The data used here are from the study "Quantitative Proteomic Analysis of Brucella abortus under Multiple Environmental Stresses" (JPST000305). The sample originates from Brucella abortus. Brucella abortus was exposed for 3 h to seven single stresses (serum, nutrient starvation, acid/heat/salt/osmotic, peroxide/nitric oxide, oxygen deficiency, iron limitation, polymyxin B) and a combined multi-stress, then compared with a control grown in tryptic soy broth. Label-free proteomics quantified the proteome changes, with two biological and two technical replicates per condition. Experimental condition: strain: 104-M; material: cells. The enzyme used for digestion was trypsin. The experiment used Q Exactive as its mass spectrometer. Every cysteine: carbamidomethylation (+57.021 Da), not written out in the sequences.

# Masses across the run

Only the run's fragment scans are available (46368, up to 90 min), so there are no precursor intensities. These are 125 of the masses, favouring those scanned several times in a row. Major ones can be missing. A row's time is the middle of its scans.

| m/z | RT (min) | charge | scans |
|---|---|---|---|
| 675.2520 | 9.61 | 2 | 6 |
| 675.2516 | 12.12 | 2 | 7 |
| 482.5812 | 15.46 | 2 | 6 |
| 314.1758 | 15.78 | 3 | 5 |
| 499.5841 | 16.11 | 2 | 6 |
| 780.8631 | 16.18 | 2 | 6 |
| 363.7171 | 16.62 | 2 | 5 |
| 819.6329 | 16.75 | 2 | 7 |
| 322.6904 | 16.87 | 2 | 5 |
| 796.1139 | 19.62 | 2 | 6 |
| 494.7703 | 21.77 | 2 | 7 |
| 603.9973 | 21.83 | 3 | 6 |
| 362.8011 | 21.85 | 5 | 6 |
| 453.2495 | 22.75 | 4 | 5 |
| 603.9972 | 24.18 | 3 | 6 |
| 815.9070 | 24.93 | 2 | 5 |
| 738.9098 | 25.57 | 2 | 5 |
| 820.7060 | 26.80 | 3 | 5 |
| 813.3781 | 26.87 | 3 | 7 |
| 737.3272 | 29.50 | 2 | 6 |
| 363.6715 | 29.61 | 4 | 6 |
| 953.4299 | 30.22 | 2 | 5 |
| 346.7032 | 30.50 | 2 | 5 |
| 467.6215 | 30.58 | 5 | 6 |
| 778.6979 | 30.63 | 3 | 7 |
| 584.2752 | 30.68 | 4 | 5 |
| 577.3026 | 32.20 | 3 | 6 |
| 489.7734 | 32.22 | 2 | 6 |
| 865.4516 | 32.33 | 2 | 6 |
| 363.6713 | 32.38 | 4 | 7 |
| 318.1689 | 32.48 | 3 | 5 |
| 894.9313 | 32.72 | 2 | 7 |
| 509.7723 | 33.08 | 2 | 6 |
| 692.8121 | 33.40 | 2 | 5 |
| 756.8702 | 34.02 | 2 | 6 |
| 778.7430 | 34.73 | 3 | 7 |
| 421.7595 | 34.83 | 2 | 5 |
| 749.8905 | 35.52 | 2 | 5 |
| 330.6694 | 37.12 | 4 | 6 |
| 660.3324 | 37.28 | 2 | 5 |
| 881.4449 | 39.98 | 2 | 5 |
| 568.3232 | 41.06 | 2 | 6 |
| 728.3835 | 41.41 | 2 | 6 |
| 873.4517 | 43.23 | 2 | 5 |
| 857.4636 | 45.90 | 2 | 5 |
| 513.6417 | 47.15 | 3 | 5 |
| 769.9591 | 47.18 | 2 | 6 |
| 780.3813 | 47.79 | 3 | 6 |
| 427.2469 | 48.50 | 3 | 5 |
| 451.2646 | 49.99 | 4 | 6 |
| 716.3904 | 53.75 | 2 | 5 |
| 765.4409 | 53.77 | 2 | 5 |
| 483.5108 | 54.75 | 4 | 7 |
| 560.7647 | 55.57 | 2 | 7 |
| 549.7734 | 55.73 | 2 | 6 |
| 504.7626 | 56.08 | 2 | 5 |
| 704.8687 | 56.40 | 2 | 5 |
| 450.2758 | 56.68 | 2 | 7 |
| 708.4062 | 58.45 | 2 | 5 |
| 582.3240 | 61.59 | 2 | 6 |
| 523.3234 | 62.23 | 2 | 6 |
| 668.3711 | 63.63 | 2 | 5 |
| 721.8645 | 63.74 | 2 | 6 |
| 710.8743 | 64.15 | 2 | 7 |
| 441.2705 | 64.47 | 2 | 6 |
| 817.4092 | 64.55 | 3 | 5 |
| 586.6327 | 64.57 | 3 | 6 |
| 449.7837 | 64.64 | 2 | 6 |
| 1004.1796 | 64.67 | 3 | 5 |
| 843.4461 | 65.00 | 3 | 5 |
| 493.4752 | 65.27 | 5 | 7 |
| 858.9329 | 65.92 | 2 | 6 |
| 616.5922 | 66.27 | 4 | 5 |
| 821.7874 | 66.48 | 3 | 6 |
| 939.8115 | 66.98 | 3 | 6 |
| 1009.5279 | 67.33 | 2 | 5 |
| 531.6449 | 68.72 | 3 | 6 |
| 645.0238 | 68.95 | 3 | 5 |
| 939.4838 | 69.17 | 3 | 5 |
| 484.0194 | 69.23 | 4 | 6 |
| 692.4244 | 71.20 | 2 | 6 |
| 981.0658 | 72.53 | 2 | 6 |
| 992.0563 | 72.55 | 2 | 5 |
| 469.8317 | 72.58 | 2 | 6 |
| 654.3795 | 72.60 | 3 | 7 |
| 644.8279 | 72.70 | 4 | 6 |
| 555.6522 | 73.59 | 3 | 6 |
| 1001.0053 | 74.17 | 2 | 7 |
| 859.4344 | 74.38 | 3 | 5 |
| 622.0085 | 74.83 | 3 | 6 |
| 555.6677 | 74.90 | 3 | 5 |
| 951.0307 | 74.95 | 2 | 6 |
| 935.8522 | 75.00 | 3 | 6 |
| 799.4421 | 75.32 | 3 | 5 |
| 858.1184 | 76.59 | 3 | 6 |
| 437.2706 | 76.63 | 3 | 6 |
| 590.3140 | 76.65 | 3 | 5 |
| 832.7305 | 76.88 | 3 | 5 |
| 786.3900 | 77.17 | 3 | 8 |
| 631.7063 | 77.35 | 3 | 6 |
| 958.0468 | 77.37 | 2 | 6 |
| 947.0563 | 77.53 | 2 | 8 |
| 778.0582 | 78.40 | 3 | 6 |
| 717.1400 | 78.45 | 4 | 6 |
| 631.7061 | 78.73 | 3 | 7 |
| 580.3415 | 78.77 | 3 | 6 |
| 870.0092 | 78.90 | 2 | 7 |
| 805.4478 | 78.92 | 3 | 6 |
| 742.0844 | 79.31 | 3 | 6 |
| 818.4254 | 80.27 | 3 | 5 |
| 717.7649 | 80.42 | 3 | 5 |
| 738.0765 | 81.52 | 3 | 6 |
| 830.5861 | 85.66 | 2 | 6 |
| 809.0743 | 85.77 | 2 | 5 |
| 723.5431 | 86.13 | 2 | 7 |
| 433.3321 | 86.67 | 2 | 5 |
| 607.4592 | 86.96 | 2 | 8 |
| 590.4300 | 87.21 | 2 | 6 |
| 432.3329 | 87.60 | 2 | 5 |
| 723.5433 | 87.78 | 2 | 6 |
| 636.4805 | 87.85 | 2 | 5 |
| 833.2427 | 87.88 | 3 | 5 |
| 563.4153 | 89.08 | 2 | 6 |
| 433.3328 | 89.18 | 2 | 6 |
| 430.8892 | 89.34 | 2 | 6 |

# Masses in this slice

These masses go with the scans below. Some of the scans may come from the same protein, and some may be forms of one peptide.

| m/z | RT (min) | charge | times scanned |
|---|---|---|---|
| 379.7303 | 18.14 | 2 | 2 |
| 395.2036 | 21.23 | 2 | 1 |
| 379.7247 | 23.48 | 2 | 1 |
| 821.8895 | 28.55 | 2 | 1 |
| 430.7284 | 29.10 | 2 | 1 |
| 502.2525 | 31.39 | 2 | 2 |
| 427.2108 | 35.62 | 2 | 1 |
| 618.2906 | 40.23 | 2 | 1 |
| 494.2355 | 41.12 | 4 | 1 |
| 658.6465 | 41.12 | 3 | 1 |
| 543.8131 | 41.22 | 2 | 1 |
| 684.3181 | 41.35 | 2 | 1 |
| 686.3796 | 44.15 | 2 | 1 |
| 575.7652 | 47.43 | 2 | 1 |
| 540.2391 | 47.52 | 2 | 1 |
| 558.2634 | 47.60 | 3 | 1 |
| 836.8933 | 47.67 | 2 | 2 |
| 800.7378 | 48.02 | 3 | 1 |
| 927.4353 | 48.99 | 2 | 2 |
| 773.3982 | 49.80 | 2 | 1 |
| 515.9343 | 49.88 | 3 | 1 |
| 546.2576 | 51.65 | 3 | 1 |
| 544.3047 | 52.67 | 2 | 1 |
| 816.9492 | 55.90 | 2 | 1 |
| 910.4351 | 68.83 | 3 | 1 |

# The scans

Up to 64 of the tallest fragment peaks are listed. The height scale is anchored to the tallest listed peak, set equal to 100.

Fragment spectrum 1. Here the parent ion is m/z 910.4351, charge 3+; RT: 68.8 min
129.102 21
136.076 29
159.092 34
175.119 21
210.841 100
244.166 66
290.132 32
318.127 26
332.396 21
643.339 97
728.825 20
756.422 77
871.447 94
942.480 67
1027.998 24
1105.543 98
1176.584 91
Proposed peptide: WMLGTLAHDEGENVAYADLPELER
Assignment confidence: high, 90%
Also possible: none found
From: Isoleucine--tRNA ligase (ileS, P0C123)
Explained peaks: 175.119: y1, 643.339: y5, 756.422: y6, 871.447: y7, 942.480: y8, 1105.543: y9, 1176.584: y10, 318.127: b2, 290.132: a2, 136.076: immonium Y, 159.092: immonium W

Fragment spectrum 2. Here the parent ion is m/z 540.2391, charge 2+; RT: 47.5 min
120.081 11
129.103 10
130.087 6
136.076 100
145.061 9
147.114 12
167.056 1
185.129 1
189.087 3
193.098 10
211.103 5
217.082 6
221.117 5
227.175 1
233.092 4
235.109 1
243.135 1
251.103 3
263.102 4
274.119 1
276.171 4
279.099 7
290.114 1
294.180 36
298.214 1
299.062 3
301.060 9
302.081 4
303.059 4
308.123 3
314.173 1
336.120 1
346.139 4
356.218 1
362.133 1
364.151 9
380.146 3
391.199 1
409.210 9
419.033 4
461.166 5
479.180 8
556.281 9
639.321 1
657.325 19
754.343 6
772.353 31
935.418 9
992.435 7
Proposed peptide: SGYDTFDFK
Assignment confidence: very high, 99%
Also possible: none found
From: Isoleucine--tRNA ligase (ileS, P0C123)
Explained peaks: 147.114: y1, 294.180: y2, 409.210: y3, 556.281: y4, 657.325: y5, 772.353: y6, 935.418: y7, 992.435: y8, 145.061: b2, 308.123: b3, 129.103: y1-18, 130.087: y1-17, 276.171: y2-18, 391.199: y3-18, 639.321: y5-18, 754.343: y6-18, 290.114: b3-18, 189.087: int DT-28, 217.082: int DT, 235.109: int FD-28, 251.103: int YD-28, 263.102: int FD, 279.099: int YD, 336.120: int GYD, 346.139: int DTF-18, 362.133: int YDT-18, 364.151: int DTF, 380.146: int YDT, 479.180: int DTFD, 120.081: immonium F, 136.076: immonium Y

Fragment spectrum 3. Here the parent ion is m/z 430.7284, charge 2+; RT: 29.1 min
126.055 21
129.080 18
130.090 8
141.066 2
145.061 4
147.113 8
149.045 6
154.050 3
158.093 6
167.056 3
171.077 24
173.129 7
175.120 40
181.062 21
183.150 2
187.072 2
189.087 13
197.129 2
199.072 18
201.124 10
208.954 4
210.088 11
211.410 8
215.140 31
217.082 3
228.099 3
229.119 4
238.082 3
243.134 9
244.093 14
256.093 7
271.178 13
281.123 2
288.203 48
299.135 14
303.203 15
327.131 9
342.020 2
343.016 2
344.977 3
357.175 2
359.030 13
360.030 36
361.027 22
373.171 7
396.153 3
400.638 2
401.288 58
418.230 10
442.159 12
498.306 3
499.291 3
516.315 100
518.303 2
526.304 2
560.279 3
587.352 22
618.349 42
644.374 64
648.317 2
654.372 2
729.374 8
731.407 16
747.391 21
Proposed peptide: ESGADILR
Assignment confidence: very high, 99%
Also possible: none found
From: Isoleucine--tRNA ligase (ileS, P0C123)
Explained peaks: 175.120: y1, 288.203: y2, 401.288: y3, 516.315: y4, 587.352: y5, 644.374: y6, 731.407: y7, 217.082: b2, 158.093: y1-17, 271.178: y2-17, 498.306: y4-18, 499.291: y4-17, 199.072: b2-18, 256.093: b3-18, 327.131: b4-18, 442.159: b5-18, 189.087: a2, 145.061: int SG, 187.072: int AD, 201.124: int DI-28, 229.119: int DI, 244.093: int GAD, 357.175: int GADI
Likely co-fragmented peptide: LESIDGVK (2+), giving 147.113: y1, 243.134: b2, 303.203: y3, 418.230: y4, 618.349: y6, 747.391: y7

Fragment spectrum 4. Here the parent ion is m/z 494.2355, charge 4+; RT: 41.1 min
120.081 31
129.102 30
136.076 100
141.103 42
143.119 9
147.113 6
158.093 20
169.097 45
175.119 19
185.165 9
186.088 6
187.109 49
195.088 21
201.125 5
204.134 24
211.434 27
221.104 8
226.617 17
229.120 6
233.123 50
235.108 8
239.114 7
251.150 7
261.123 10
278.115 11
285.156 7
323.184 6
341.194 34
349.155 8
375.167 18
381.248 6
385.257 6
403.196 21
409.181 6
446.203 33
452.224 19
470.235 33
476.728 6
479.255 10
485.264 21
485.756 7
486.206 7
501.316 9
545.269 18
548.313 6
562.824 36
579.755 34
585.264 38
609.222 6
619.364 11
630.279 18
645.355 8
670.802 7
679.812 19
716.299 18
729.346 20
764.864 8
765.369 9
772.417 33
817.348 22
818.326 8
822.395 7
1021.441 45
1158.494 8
Proposed peptide: APYNAVVTHGFTMDEHGK
Assignment confidence: very high, 99%
Also possible: none found
From: Isoleucine--tRNA ligase (ileS, P0C123)
Explained peaks: 147.113: y1, 204.134: y2, 341.194: y3, 470.235: y4, 585.264: y5, 716.299: y6, 817.348: y7, 409.181: y7(2+), 1021.441: y9, 1158.494: y10, 579.755: y10(2+), 630.279: y11(2+), 679.812: y12(2+), 729.346: y13(2+), 764.864: y14(2+), 169.097: b2, 446.203: b4, 129.102: y1-18, 187.109: y2-17, 323.184: y3-18, 452.224: y4-18, 226.617: y4-18(2+), 670.802: y12-18(2+), 141.103: a2, 158.093: int NA-28, 186.088: int NA, 195.088: int HG, 201.125: int VT, 221.104: int TH-18, 239.114: int TH, 261.123: int PY, 278.115: int YN, 285.156: int NAV, 375.167: int PYN, 545.269: int PYNAV, 120.081: immonium F, 136.076: immonium Y, 765.369: y14(2+) iso1

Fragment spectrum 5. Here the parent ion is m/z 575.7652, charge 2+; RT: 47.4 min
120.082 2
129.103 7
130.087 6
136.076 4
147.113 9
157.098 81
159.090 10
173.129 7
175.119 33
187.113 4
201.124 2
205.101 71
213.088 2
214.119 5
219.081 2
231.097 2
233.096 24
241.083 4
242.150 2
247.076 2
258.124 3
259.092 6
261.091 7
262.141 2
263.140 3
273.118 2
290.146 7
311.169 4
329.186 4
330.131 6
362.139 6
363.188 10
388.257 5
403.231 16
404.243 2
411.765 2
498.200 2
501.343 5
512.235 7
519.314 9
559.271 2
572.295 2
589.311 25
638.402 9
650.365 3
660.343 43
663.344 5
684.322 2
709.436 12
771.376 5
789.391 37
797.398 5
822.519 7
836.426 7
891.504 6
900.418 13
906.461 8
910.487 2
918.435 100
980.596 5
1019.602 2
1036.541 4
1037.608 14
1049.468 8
Proposed peptide: TMEEAWLDR
Assignment confidence: very high, 99%
Also possible: none found
From: Isoleucine--tRNA ligase (ileS, P0C123)
Explained peaks: 175.119: y1, 290.146: y2, 403.231: y3, 589.311: y4, 660.343: y5, 789.391: y6, 918.435: y7, 1049.468: y8, 233.096: b2, 362.139: b3, 273.118: y2-17, 771.376: y6-18, 900.418: y7-18, 205.101: a2, 231.097: int EE-28, 241.083: int EE-18, 258.124: int AW, 259.092: int EE, 261.091: int ME, 330.131: int EEA, 159.090: immonium W

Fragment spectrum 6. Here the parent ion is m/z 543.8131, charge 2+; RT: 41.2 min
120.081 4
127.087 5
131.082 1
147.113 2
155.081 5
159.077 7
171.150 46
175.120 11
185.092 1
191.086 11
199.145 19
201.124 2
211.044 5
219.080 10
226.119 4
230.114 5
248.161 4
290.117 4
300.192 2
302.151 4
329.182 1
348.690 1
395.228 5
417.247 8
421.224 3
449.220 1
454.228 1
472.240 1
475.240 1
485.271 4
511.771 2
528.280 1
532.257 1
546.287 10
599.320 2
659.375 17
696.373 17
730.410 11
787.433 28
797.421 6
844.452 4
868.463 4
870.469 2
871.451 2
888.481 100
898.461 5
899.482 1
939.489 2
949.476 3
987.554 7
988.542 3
Proposed peptide: VVTGALELER
Assignment confidence: very high, 99%
Also possible: none found
From: Isoleucine--tRNA ligase (ileS, P0C123)
Explained peaks: 175.120: y1, 417.247: y3, 546.287: y4, 659.375: y5, 730.410: y6, 787.433: y7, 888.481: y8, 987.554: y9, 199.145: b2, 300.192: b3, 528.280: y4-18, 870.469: y8-18, 871.451: y8-17, 485.271: y9-18(2+), 171.150: a2, 131.082: int TG-28, 159.077: int TG, 201.124: int VT, 230.114: int TGA, 329.182: int VTGA
Likely co-fragmented peptide: M[Oxidation]AATPGFFTK (2+), giving 147.113: y1, 219.080: b2, 248.161: y2, 290.117: b3, 395.228: y3, 599.320: y5, 696.373: y6, 797.421: y7, 868.463: y8

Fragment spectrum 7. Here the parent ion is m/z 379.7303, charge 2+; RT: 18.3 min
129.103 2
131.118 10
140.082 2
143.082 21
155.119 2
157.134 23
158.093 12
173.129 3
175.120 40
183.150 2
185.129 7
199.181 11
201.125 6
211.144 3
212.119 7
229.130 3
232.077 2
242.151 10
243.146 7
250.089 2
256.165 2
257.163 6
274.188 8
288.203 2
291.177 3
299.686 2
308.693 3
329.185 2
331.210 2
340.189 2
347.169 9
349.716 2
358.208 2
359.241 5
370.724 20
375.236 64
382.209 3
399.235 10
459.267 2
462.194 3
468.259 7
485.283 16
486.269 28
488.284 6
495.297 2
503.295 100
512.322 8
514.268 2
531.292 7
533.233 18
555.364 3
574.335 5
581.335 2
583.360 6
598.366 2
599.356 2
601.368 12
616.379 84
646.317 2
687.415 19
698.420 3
Proposed peptide: AALQTVR
Assignment confidence: very high, 99%
Also possible: none found
From: Isoleucine--tRNA ligase (ileS, P0C123)
Explained peaks: 175.120: y1, 274.188: y2, 375.236: y3, 503.295: y4, 616.379: y5, 308.693: y5(2+), 687.415: y6, 143.082: b2, 256.165: b3, 158.093: y1-17, 257.163: y2-17, 358.208: y3-17, 485.283: y4-18, 486.269: y4-17, 243.146: y4-18(2+), 598.366: y5-18, 599.356: y5-17, 299.686: y5-18(2+), 370.724: prec-18(2+), 157.134: int AL-28, 173.129: int TV-28, 185.129: int AL, 201.125: int TV, 242.151: int LQ, 329.185: int QTV

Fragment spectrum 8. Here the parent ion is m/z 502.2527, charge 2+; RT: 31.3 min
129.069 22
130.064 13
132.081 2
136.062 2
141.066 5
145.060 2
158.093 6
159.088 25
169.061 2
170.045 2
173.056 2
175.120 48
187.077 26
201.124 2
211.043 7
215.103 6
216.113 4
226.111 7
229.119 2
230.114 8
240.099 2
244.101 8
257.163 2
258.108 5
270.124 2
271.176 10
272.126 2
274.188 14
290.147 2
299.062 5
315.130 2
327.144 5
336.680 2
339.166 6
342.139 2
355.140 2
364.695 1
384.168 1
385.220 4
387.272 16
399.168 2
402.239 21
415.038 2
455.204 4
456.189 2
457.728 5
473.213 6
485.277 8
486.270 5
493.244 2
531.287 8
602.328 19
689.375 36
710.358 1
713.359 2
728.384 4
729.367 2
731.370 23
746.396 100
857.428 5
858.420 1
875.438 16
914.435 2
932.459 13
Proposed peptide: AGEGWTQVR
Assignment confidence: very high, 99%
Also possible: none found
From: Isoleucine--tRNA ligase (ileS, P0C123)
Explained peaks: 175.120: y1, 274.188: y2, 689.375: y5, 746.396: y6, 875.438: y7, 932.459: y8, 258.108: b3, 315.130: b4, 158.093: y1-17, 257.163: y2-17, 385.220: y3-17, 486.270: y4-17, 336.680: y5-17(2+), 728.384: y6-18, 729.367: y6-17, 364.695: y6-18(2+), 857.428: y7-18, 858.420: y7-17, 457.728: y8-18(2+), 240.099: b3-18, 230.114: a3, 493.244: prec-18(2+), 473.213: int GWTQ

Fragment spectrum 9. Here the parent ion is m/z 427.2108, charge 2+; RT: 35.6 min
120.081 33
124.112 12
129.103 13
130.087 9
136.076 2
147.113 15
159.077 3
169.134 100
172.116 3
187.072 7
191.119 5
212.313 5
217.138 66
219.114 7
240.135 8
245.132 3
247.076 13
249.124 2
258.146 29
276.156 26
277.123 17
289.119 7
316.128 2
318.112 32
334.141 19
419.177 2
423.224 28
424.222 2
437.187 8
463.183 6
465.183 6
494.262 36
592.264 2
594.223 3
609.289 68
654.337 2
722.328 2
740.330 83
Proposed peptide: IMDAFEK
Assignment confidence: very high, 99%
Also possible: none found
From: Isoleucine--tRNA ligase (ileS, P0C123)
Explained peaks: 147.113: y1, 276.156: y2, 423.224: y3, 494.262: y4, 609.289: y5, 740.330: y6, 245.132: b2, 129.103: y1-18, 130.087: y1-17, 258.146: y2-18, 592.264: y5-17, 217.138: a2, 159.077: int DA-28, 187.072: int DA, 191.119: int AF-28, 219.114: int AF, 247.076: int MD, 318.112: int MDA, 334.141: int DAF, 463.183: int DAFE, 465.183: int MDAF, 120.081: immonium F

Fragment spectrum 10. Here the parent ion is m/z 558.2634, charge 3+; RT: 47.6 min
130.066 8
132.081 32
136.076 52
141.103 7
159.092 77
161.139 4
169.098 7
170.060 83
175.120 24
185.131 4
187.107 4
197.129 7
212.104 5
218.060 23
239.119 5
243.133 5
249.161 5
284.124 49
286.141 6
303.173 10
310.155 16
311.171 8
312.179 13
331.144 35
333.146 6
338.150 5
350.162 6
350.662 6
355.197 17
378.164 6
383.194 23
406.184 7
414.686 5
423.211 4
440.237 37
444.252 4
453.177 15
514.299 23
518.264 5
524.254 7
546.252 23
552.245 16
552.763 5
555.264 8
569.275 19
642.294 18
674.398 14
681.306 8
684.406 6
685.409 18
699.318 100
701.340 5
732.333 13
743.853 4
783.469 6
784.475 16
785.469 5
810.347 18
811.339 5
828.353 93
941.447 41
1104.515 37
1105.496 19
Proposed peptide: WPADVYLEGSDQHR
Assignment confidence: very high, 99%
Also possible: none found
From: Isoleucine--tRNA ligase (ileS, P0C123)
Explained peaks: 175.120: y1, 312.179: y2, 440.237: y3, 555.264: y4, 642.294: y5, 699.318: y6, 350.162: y6(2+), 828.353: y7, 414.686: y7(2+), 941.447: y8, 1104.515: y9, 552.763: y9(2+), 743.853: y13(2+), 569.275: b5, 732.333: b6, 423.211: y3-17, 681.306: y6-18, 810.347: y7-18, 811.339: y7-17, 141.103: int PA-28, 169.098: int PA, 243.133: int LE, 284.124: int PAD, 286.141: int ADV, 378.164: int DVY, 383.194: int PADV, 136.076: immonium Y, 159.092: immonium W
Likely co-fragmented peptide: CGIVGLPNVGK (2+), giving 218.060: b2, 331.144: b3, 514.299: y5, 684.406: y7, 783.469: y8

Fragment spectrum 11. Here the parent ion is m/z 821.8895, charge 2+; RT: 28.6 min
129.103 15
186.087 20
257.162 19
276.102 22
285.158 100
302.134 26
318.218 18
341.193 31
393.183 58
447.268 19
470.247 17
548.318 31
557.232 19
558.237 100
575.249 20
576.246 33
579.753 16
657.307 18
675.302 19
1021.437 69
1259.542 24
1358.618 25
Compared with scan 4, the neutral mass is about 331.15 Da lighter. Recurring here: scan 4's y3, y9 and y10(2+).
Proposed peptide: NAVVTHGFTMDEHGK
Assignment confidence: high, 90%
Also possible: none found
From: Isoleucine--tRNA ligase (ileS, P0C123)
Explained peaks: 341.193: y3, 1021.437: y9, 579.753: y10(2+), 1259.542: y11, 1358.618: y12, 186.087: b2, 285.158: b3, 129.103: y1-18, 257.162: a3

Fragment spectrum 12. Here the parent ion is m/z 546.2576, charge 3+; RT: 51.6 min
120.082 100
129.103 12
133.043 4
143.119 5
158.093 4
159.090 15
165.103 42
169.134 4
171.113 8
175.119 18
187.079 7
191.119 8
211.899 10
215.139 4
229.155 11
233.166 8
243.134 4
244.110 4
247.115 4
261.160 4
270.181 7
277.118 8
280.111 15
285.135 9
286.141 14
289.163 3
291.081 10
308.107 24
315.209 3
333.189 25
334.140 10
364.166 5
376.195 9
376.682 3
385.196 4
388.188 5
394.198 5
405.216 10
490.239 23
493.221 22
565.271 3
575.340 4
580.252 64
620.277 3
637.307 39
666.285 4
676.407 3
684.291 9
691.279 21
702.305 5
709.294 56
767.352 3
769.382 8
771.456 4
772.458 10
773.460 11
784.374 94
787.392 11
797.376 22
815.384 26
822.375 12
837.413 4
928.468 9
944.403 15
Proposed peptide: GWFHSSLLESCGTR
Assignment confidence: very high, 99%
Also possible: none found
From: Isoleucine--tRNA ligase (ileS, P0C123)
Explained peaks: 175.119: y1, 333.189: y3, 493.221: y4, 247.115: y4(2+), 580.252: y5, 709.294: y6, 822.375: y7, 244.110: b2, 702.305: b6, 815.384: b7, 928.468: b8, 158.093: y1-17, 691.279: y6-18, 684.291: b6-18, 797.376: b7-18, 787.392: a7, 215.139: int LE-28, 243.134: int LE, 285.135: int FH, 120.082: immonium F, 133.043: immonium C(cam), 159.090: immonium W

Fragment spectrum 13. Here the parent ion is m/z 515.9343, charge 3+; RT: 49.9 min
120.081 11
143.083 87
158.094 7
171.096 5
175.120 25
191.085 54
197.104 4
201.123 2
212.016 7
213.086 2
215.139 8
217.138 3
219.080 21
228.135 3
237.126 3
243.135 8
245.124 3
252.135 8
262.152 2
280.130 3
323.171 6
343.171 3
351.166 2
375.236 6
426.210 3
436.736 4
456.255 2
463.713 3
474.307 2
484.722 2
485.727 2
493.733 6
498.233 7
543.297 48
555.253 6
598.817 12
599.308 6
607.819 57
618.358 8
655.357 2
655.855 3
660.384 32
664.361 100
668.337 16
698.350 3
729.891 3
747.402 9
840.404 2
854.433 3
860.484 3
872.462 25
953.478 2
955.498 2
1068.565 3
Proposed peptide: SMIEGRPDWVLSR
Assignment confidence: very high, 99%
Also possible: none found
From: Isoleucine--tRNA ligase (ileS, P0C123)
Explained peaks: 175.120: y1, 262.152: y2, 375.236: y3, 474.307: y4, 660.384: y5, 872.462: y7, 436.736: y7(2+), 543.297: y9(2+), 607.819: y10(2+), 664.361: y11(2+), 219.080: b2, 158.094: y1-17, 245.124: y2-17, 1068.565: y9-17, 598.817: y10-18(2+), 599.308: y10-17(2+), 655.357: y11-18(2+), 191.085: a2, 201.123: int LS, 213.086: int PD, 215.139: int IE-28, 243.135: int IE, 343.171: int EGR, 426.210: int GRPD, 456.255: int IEGR, 498.233: int PDWV, 698.350: int PDWVLS, 655.855: y11-18(2+) iso1

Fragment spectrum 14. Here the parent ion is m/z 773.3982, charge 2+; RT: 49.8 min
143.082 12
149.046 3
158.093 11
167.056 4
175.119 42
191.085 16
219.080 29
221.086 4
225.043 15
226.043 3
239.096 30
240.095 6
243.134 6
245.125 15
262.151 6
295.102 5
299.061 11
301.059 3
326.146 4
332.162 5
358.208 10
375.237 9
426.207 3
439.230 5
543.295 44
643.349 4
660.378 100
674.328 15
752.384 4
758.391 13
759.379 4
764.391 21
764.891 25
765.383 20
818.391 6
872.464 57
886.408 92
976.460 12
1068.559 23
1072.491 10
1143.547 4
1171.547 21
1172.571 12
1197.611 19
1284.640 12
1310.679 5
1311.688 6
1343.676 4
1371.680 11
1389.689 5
Same neutral mass as scan 13, at another charge and at about the same time. Recurring here: that scan's b2, y1, y2, y3, y5, y7 and y9(2+).
Proposed peptide: SMIEGRPDWVLSR
Assignment confidence: very high, 99%
Also possible: none found
From: Isoleucine--tRNA ligase (ileS, P0C123)
Explained peaks: 175.119: y1, 262.151: y2, 375.237: y3, 660.378: y5, 872.464: y7, 543.295: y9(2+), 219.080: b2, 332.162: b3, 674.328: b6, 886.408: b8, 1072.491: b9, 1171.547: b10, 1284.640: b11, 1371.680: b12, 158.093: y1-17, 245.125: y2-17, 358.208: y3-17, 643.349: y5-17, 758.391: y6-17, 1068.559: y9-17, 1197.611: y10-17, 1310.679: y11-17, 191.085: a2, 1343.676: a12, 764.391: prec-18(2+), 764.891: prec-17(2+), 243.134: int IE, 426.207: int GRPD, 1311.688: y11-17 iso1

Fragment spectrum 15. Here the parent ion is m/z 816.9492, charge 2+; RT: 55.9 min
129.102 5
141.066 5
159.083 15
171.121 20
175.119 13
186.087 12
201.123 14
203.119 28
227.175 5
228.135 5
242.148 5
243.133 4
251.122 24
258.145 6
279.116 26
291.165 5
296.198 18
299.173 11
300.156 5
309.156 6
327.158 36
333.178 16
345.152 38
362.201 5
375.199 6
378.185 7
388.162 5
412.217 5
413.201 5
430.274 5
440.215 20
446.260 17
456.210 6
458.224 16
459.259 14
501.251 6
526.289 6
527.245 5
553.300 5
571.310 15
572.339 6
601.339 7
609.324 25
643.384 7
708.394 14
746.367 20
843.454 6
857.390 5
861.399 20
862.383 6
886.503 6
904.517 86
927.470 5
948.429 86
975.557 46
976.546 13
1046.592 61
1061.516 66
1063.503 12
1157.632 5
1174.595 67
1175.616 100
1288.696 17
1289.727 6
Proposed peptide: IGSSLEAAPVVYIADK
Assignment confidence: very high, 99%
Also possible: none found
From: Isoleucine--tRNA ligase (ileS, P0C123)
Explained peaks: 333.178: y3, 446.260: y4, 609.324: y5, 708.394: y6, 904.517: y8, 975.557: y9, 1046.592: y10, 1175.616: y11, 258.145: b3, 129.102: y1-18, 886.503: y8-18, 1157.632: y11-18, 296.198: int PVV, 300.156: int IAD, 459.259: int PVVY, 643.384: int PVVYIA
Likely co-fragmented peptide: GTADILISDEELAER (2+), giving 175.119: y1, 375.199: y3, 458.224: b5, 571.310: b6, 746.367: y6, 861.399: y7, 948.429: y8, 1061.516: y9, 1174.595: y10

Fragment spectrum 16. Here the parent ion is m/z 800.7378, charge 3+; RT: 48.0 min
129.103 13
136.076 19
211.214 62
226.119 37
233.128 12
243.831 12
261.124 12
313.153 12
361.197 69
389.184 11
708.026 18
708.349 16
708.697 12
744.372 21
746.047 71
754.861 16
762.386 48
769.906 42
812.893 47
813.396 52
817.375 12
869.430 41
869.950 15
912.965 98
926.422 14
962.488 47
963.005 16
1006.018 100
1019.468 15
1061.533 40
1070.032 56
Proposed peptide: YPQSVSIHAEQFRPTPAEWR picked at isotope +1
Assignment confidence: high, 90%
Also possible: none found
From: Isoleucine--tRNA ligase (ileS, P0C123)
Explained peaks: 361.197: y2, 744.372: y12(2+), 812.893: y13(2+), 869.430: y14(2+), 912.965: y15(2+), 962.488: y16(2+), 1006.018: y17(2+), 1070.032: y18(2+), 746.047: y19(3+), 261.124: b2, 389.184: b3, 1061.533: y18-17(2+), 233.128: a2, 226.119: int PQ, 313.153: int PQS, 136.076: immonium Y, 813.396: y13(2+) iso1

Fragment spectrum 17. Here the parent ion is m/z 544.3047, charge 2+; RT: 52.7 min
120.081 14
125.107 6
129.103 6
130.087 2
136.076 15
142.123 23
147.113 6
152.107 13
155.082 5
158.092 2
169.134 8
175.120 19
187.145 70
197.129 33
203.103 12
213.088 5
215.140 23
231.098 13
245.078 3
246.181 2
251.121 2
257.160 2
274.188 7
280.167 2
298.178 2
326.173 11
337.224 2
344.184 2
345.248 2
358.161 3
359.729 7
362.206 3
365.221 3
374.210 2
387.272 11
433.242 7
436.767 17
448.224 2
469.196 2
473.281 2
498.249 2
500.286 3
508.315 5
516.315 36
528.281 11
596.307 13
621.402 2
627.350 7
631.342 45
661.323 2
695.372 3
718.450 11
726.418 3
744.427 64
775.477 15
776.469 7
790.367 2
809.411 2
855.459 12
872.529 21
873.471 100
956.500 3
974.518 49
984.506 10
Proposed peptide: LTELDELVR
Assignment confidence: very high, 99%
Also possible: none found
From: Isoleucine--tRNA ligase (ileS, P0C123)
Explained peaks: 175.120: y1, 274.188: y2, 387.272: y3, 516.315: y4, 631.342: y5, 744.427: y6, 873.471: y7, 974.518: y8, 215.140: b2, 344.184: b3, 158.092: y1-17, 257.160: y2-17, 726.418: y6-18, 855.459: y7-18, 956.500: y8-18, 197.129: b2-18, 326.173: b3-18, 187.145: a2, 203.103: int TE-28, 213.088: int TE-18, 231.098: int TE, 245.078: int DE, 358.161: int ELD
Likely co-fragmented peptide: TLPGPLYVVK (2+), giving 147.113: y1, 246.181: y2, 345.248: y3, 508.315: y4, 621.402: y5, 718.450: y6, 775.477: y7, 872.529: y8

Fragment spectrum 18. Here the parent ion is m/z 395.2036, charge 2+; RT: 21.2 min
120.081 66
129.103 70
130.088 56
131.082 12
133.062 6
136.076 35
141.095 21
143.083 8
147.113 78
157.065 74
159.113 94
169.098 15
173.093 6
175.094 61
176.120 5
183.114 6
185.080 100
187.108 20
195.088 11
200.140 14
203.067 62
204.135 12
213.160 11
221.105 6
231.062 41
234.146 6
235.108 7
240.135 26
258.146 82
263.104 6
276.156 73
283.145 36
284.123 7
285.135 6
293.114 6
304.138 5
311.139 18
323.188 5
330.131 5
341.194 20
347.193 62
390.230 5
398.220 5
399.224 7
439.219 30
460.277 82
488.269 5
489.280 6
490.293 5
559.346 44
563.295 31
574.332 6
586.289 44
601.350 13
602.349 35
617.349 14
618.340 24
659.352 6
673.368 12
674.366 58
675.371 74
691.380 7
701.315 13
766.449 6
Proposed peptide: DDVLAEK
Assignment confidence: very high, 99%
Also possible: none found
From: Isoleucine--tRNA ligase (ileS, P0C123)
Explained peaks: 147.113: y1, 276.156: y2, 347.193: y3, 460.277: y4, 559.346: y5, 231.062: b2, 330.131: b3, 129.103: y1-18, 130.088: y1-17, 258.146: y2-18, 203.067: a2, 399.224: int DVLA

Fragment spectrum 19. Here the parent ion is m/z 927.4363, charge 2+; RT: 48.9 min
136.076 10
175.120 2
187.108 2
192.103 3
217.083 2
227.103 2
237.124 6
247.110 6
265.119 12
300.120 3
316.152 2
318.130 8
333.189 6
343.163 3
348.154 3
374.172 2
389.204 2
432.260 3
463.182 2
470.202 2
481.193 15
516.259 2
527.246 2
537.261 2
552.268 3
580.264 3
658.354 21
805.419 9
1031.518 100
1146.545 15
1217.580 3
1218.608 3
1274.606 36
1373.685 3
Proposed peptide: YTTDVGADPEFPEVSAR
Assignment confidence: very high, 99%
Also possible: none found
From: Isoleucine--tRNA ligase (ileS, P0C123)
Explained peaks: 175.120: y1, 333.189: y3, 432.260: y4, 658.354: y6, 805.419: y7, 1031.518: y9, 516.259: y9(2+), 1146.545: y10, 1217.580: y11, 1274.606: y12, 1373.685: y13, 265.119: b2, 481.193: b4, 580.264: b5, 247.110: b2-18, 348.154: b3-18, 463.182: b4-18, 237.124: a2, 552.268: a5, 187.108: int VS, 217.083: int TD, 227.103: int PE, 300.120: int TTD-18, 316.152: int TDV, 318.130: int TTD, 343.163: int DVGA, 374.172: int PEF, 136.076: immonium Y

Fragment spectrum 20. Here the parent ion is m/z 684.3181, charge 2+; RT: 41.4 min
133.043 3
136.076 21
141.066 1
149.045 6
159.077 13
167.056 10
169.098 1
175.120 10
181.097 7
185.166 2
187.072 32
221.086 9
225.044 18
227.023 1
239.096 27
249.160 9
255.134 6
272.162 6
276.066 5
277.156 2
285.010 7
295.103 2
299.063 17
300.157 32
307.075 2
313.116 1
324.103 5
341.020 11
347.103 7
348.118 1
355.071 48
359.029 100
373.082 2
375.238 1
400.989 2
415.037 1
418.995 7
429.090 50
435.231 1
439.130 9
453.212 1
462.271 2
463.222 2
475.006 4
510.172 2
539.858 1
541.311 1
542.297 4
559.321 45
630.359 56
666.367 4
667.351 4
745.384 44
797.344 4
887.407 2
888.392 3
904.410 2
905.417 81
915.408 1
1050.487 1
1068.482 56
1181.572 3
Proposed peptide: DALYCDAPSSIR
Assignment confidence: very high, 99%
Also possible: none found
From: Isoleucine--tRNA ligase (ileS, P0C123)
Explained peaks: 175.120: y1, 375.238: y3, 462.271: y4, 559.321: y5, 630.359: y6, 745.384: y7, 905.417: y8, 453.212: y8(2+), 1068.482: y9, 1181.572: y10, 187.072: b2, 300.157: b3, 463.222: b4, 541.311: y5-18, 542.297: y5-17, 887.407: y8-18, 888.392: y8-17, 159.077: a2, 272.162: a3, 169.098: int AP, 249.160: int LY-28, 276.066: int CD, 277.156: int LY, 324.103: int YC, 347.103: int CDA, 439.130: int YCD, 133.043: immonium C(cam), 136.076: immonium Y

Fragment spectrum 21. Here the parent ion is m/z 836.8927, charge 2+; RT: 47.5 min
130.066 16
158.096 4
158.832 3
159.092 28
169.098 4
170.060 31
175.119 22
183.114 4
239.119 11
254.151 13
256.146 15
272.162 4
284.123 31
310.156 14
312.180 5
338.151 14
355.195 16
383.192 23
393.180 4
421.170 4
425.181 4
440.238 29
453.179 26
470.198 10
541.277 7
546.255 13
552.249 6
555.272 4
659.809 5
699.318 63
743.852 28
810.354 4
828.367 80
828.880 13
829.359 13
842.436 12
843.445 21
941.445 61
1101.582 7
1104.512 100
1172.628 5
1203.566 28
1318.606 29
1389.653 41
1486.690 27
The same neutral mass as scan 10, in a different charge state and at about the same time. Shared peaks include that scan's y2, y3, y4, y6, y7, y8, y9 and y13(2+).
Proposed peptide: WPADVYLEGSDQHR
Assignment confidence: very high, 99%
Also possible: none found
From: Isoleucine--tRNA ligase (ileS, P0C123)
Explained peaks: 175.119: y1, 312.180: y2, 440.238: y3, 555.272: y4, 699.318: y6, 828.367: y7, 941.445: y8, 1104.512: y9, 1203.566: y10, 1318.606: y11, 659.809: y11(2+), 1389.653: y12, 1486.690: y13, 743.852: y13(2+), 470.198: b4, 810.354: y7-18, 256.146: a2, 169.098: int PA, 284.123: int PAD, 383.192: int PADV, 546.255: int PADVY, 159.092: immonium W

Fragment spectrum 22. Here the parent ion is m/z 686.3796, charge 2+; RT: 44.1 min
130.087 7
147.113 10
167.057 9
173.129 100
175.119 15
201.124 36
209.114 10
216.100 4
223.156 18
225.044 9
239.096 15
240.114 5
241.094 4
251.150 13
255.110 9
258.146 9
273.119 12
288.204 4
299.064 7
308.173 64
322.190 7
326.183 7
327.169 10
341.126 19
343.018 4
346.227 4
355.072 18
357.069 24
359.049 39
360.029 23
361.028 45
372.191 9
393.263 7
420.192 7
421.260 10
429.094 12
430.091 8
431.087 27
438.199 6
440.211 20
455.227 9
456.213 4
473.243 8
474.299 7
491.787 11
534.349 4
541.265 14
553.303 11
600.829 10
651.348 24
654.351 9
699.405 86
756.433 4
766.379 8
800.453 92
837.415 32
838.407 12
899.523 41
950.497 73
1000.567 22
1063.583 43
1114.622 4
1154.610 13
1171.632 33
Proposed peptide: SLGNTVTPQDVIK
Assignment confidence: very high, 99%
Also possible: none found
From: Isoleucine--tRNA ligase (ileS, P0C123)
Explained peaks: 147.113: y1, 474.299: y4, 699.405: y6, 800.453: y7, 899.523: y8, 1000.567: y9, 1114.622: y10, 1171.632: y11, 201.124: b2, 258.146: b3, 372.191: b4, 473.243: b5, 130.087: y1-17, 491.787: y9-18(2+), 1154.610: y11-17, 455.227: b5-18, 456.213: b5-17, 173.129: a2, 216.100: int NT, 255.110: int GNT-18, 273.119: int GNT, 327.169: int TPQ, 553.303: int PQDVI
Likely co-fragmented peptide: VAHIIADAIYER (2+), giving 175.119: y1, 308.173: b3, 421.260: b4, 651.348: y5, 766.379: y6, 837.415: y7, 950.497: y8, 1063.583: y9

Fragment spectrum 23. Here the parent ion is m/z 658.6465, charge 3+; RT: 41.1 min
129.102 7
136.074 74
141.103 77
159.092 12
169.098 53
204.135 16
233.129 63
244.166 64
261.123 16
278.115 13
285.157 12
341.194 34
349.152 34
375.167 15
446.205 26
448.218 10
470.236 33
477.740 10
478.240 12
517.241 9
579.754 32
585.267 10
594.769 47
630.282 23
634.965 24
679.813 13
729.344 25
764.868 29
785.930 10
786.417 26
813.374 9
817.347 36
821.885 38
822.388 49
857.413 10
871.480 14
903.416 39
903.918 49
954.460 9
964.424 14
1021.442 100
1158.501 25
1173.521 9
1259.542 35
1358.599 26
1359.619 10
The same neutral mass as scan 4, at another charge and at about the same time. Recurring here: scan 4's y7, y9, y10, y10(2+), y11(2+), y12(2+), y13(2+) and y14(2+).
Proposed peptide: APYNAVVTHGFTMDEHGK
Assignment confidence: very high, 99%
Also possible: none found
From: Isoleucine--tRNA ligase (ileS, P0C123)
Explained peaks: 204.135: y2, 341.194: y3, 470.236: y4, 585.267: y5, 817.347: y7, 964.424: y8, 1021.442: y9, 1158.501: y10, 579.754: y10(2+), 1259.542: y11, 630.282: y11(2+), 1358.599: y12, 679.813: y12(2+), 729.344: y13(2+), 764.868: y14(2+), 821.885: y15(2+), 903.416: y16(2+), 634.965: y17(3+), 169.098: b2, 446.205: b4, 517.241: b5, 129.102: y1-18, 813.374: y15-17(2+), 141.103: a2, 233.129: int PY-28, 261.123: int PY, 278.115: int YN, 285.157: int NAV, 349.152: int YNA, 375.167: int PYN, 448.218: int YNAV, 136.074: immonium Y, 822.388: y15(2+) iso1, 903.918: y16(2+) iso1

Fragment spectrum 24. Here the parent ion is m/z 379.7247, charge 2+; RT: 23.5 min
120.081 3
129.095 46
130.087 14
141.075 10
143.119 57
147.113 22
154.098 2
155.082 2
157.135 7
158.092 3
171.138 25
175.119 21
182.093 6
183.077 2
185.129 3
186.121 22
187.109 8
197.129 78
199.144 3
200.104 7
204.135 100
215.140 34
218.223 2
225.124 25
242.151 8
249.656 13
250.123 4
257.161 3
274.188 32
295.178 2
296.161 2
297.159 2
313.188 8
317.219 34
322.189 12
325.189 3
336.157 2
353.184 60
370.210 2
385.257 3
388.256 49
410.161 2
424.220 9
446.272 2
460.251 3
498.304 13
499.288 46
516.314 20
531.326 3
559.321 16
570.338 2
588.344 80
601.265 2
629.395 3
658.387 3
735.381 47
Proposed peptide: ELQALGK
Assignment confidence: very high, 99%
Also possible: none found
From: Isoleucine--tRNA ligase (ileS, P0C123)
Explained peaks: 147.113: y1, 204.135: y2, 317.219: y3, 388.256: y4, 516.314: y5, 629.395: y6, 130.087: y1-17, 187.109: y2-17, 186.121: y4-17(2+), 499.288: y5-17, 225.124: b2-18, 353.184: b3-18, 424.220: b4-18, 215.140: a2, 157.135: int AL-28, 185.129: int AL, 200.104: int QA, 242.151: int LQ, 313.188: int LQA, 370.210: int QALG

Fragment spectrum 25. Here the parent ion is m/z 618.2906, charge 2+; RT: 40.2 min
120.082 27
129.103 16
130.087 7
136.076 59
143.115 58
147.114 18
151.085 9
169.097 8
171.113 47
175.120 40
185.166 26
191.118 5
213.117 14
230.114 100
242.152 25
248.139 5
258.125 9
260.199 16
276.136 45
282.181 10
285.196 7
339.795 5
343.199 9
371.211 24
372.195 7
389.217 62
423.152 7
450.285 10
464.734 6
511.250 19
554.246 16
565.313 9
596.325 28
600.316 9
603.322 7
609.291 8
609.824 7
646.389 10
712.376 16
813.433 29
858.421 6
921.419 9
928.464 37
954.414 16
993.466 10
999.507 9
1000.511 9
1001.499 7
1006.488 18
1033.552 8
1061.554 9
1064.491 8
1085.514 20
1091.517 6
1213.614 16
Compared with scan 2, the neutral mass is about 156.10 Da heavier. Shifted by that mass: scan 2's y2 to 450.285 (y3 here), y3 to 565.313 (y4 here), y4 to 712.376 (y5 here), y5 to 813.433 (y6 here), y6 to 928.464 (y7 here).
Proposed peptide: SGYDTFDFKR
Assignment confidence: very high, 99%
Also possible: none found
From: Isoleucine--tRNA ligase (ileS, P0C123)
Explained peaks: 175.120: y1, 450.285: y3, 565.313: y4, 712.376: y5, 813.433: y6, 928.464: y7, 464.734: y7(2+), 1091.517: y8, 423.152: b4, 609.291: prec-18(2+), 120.082: immonium F, 136.076: immonium Y

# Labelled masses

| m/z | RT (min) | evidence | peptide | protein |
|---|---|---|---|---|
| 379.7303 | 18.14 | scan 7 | AALQTVR | ileS |
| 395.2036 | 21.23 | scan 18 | DDVLAEK | ileS |
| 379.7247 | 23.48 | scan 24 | ELQALGK | ileS |
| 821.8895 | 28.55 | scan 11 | NAVVTHGFTMDEHGK | ileS |
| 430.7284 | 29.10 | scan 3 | ESGADILR | ileS |
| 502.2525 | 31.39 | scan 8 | AGEGWTQVR | ileS |
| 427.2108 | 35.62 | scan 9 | IMDAFEK | ileS |
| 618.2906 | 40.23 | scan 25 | SGYDTFDFKR | ileS |
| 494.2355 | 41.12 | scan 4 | APYNAVVTHGFTMDEHGK | ileS |
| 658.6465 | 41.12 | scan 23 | APYNAVVTHGFTMDEHGK | ileS |
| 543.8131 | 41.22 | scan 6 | VVTGALELER | ileS |
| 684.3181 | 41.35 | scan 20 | DALYCDAPSSIR | ileS |
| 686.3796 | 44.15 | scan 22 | SLGNTVTPQDVIK | ileS |
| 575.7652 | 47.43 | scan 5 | TMEEAWLDR | ileS |
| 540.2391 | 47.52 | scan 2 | SGYDTFDFK | ileS |
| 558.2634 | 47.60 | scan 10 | WPADVYLEGSDQHR | ileS |
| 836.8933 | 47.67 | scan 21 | WPADVYLEGSDQHR | ileS |
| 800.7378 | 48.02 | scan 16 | YPQSVSIHAEQFRPTPAEWR picked at isotope +1 | ileS |
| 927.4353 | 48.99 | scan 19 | YTTDVGADPEFPEVSAR | ileS |
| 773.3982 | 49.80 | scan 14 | SMIEGRPDWVLSR | ileS |
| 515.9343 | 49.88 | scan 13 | SMIEGRPDWVLSR | ileS |
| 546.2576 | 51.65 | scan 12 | GWFHSSLLESCGTR | ileS |
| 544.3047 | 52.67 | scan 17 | LTELDELVR | ileS |
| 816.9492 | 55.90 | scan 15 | IGSSLEAAPVVYIADK | ileS |
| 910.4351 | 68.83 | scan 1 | WMLGTLAHDEGENVAYADLPELER | ileS |

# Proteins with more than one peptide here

- Scans 1, 2, 3, 4, 5, 6, 7, 8, 9, 10, 11, 12, 13, 14, 15, 16, 17, 18, 19, 20, 21, 22, 23, 24 and 25: 22 peptides of Isoleucine--tRNA ligase (ileS, P0C123). These scans cover residues 497-509, 537-543, 563-571, 596-623, 626-643, 648-668, 703-726, 732-750, 773-784, 787-793, 810-845, 855-864, 869-884, 942-958 and 965-971 of its 972 residues.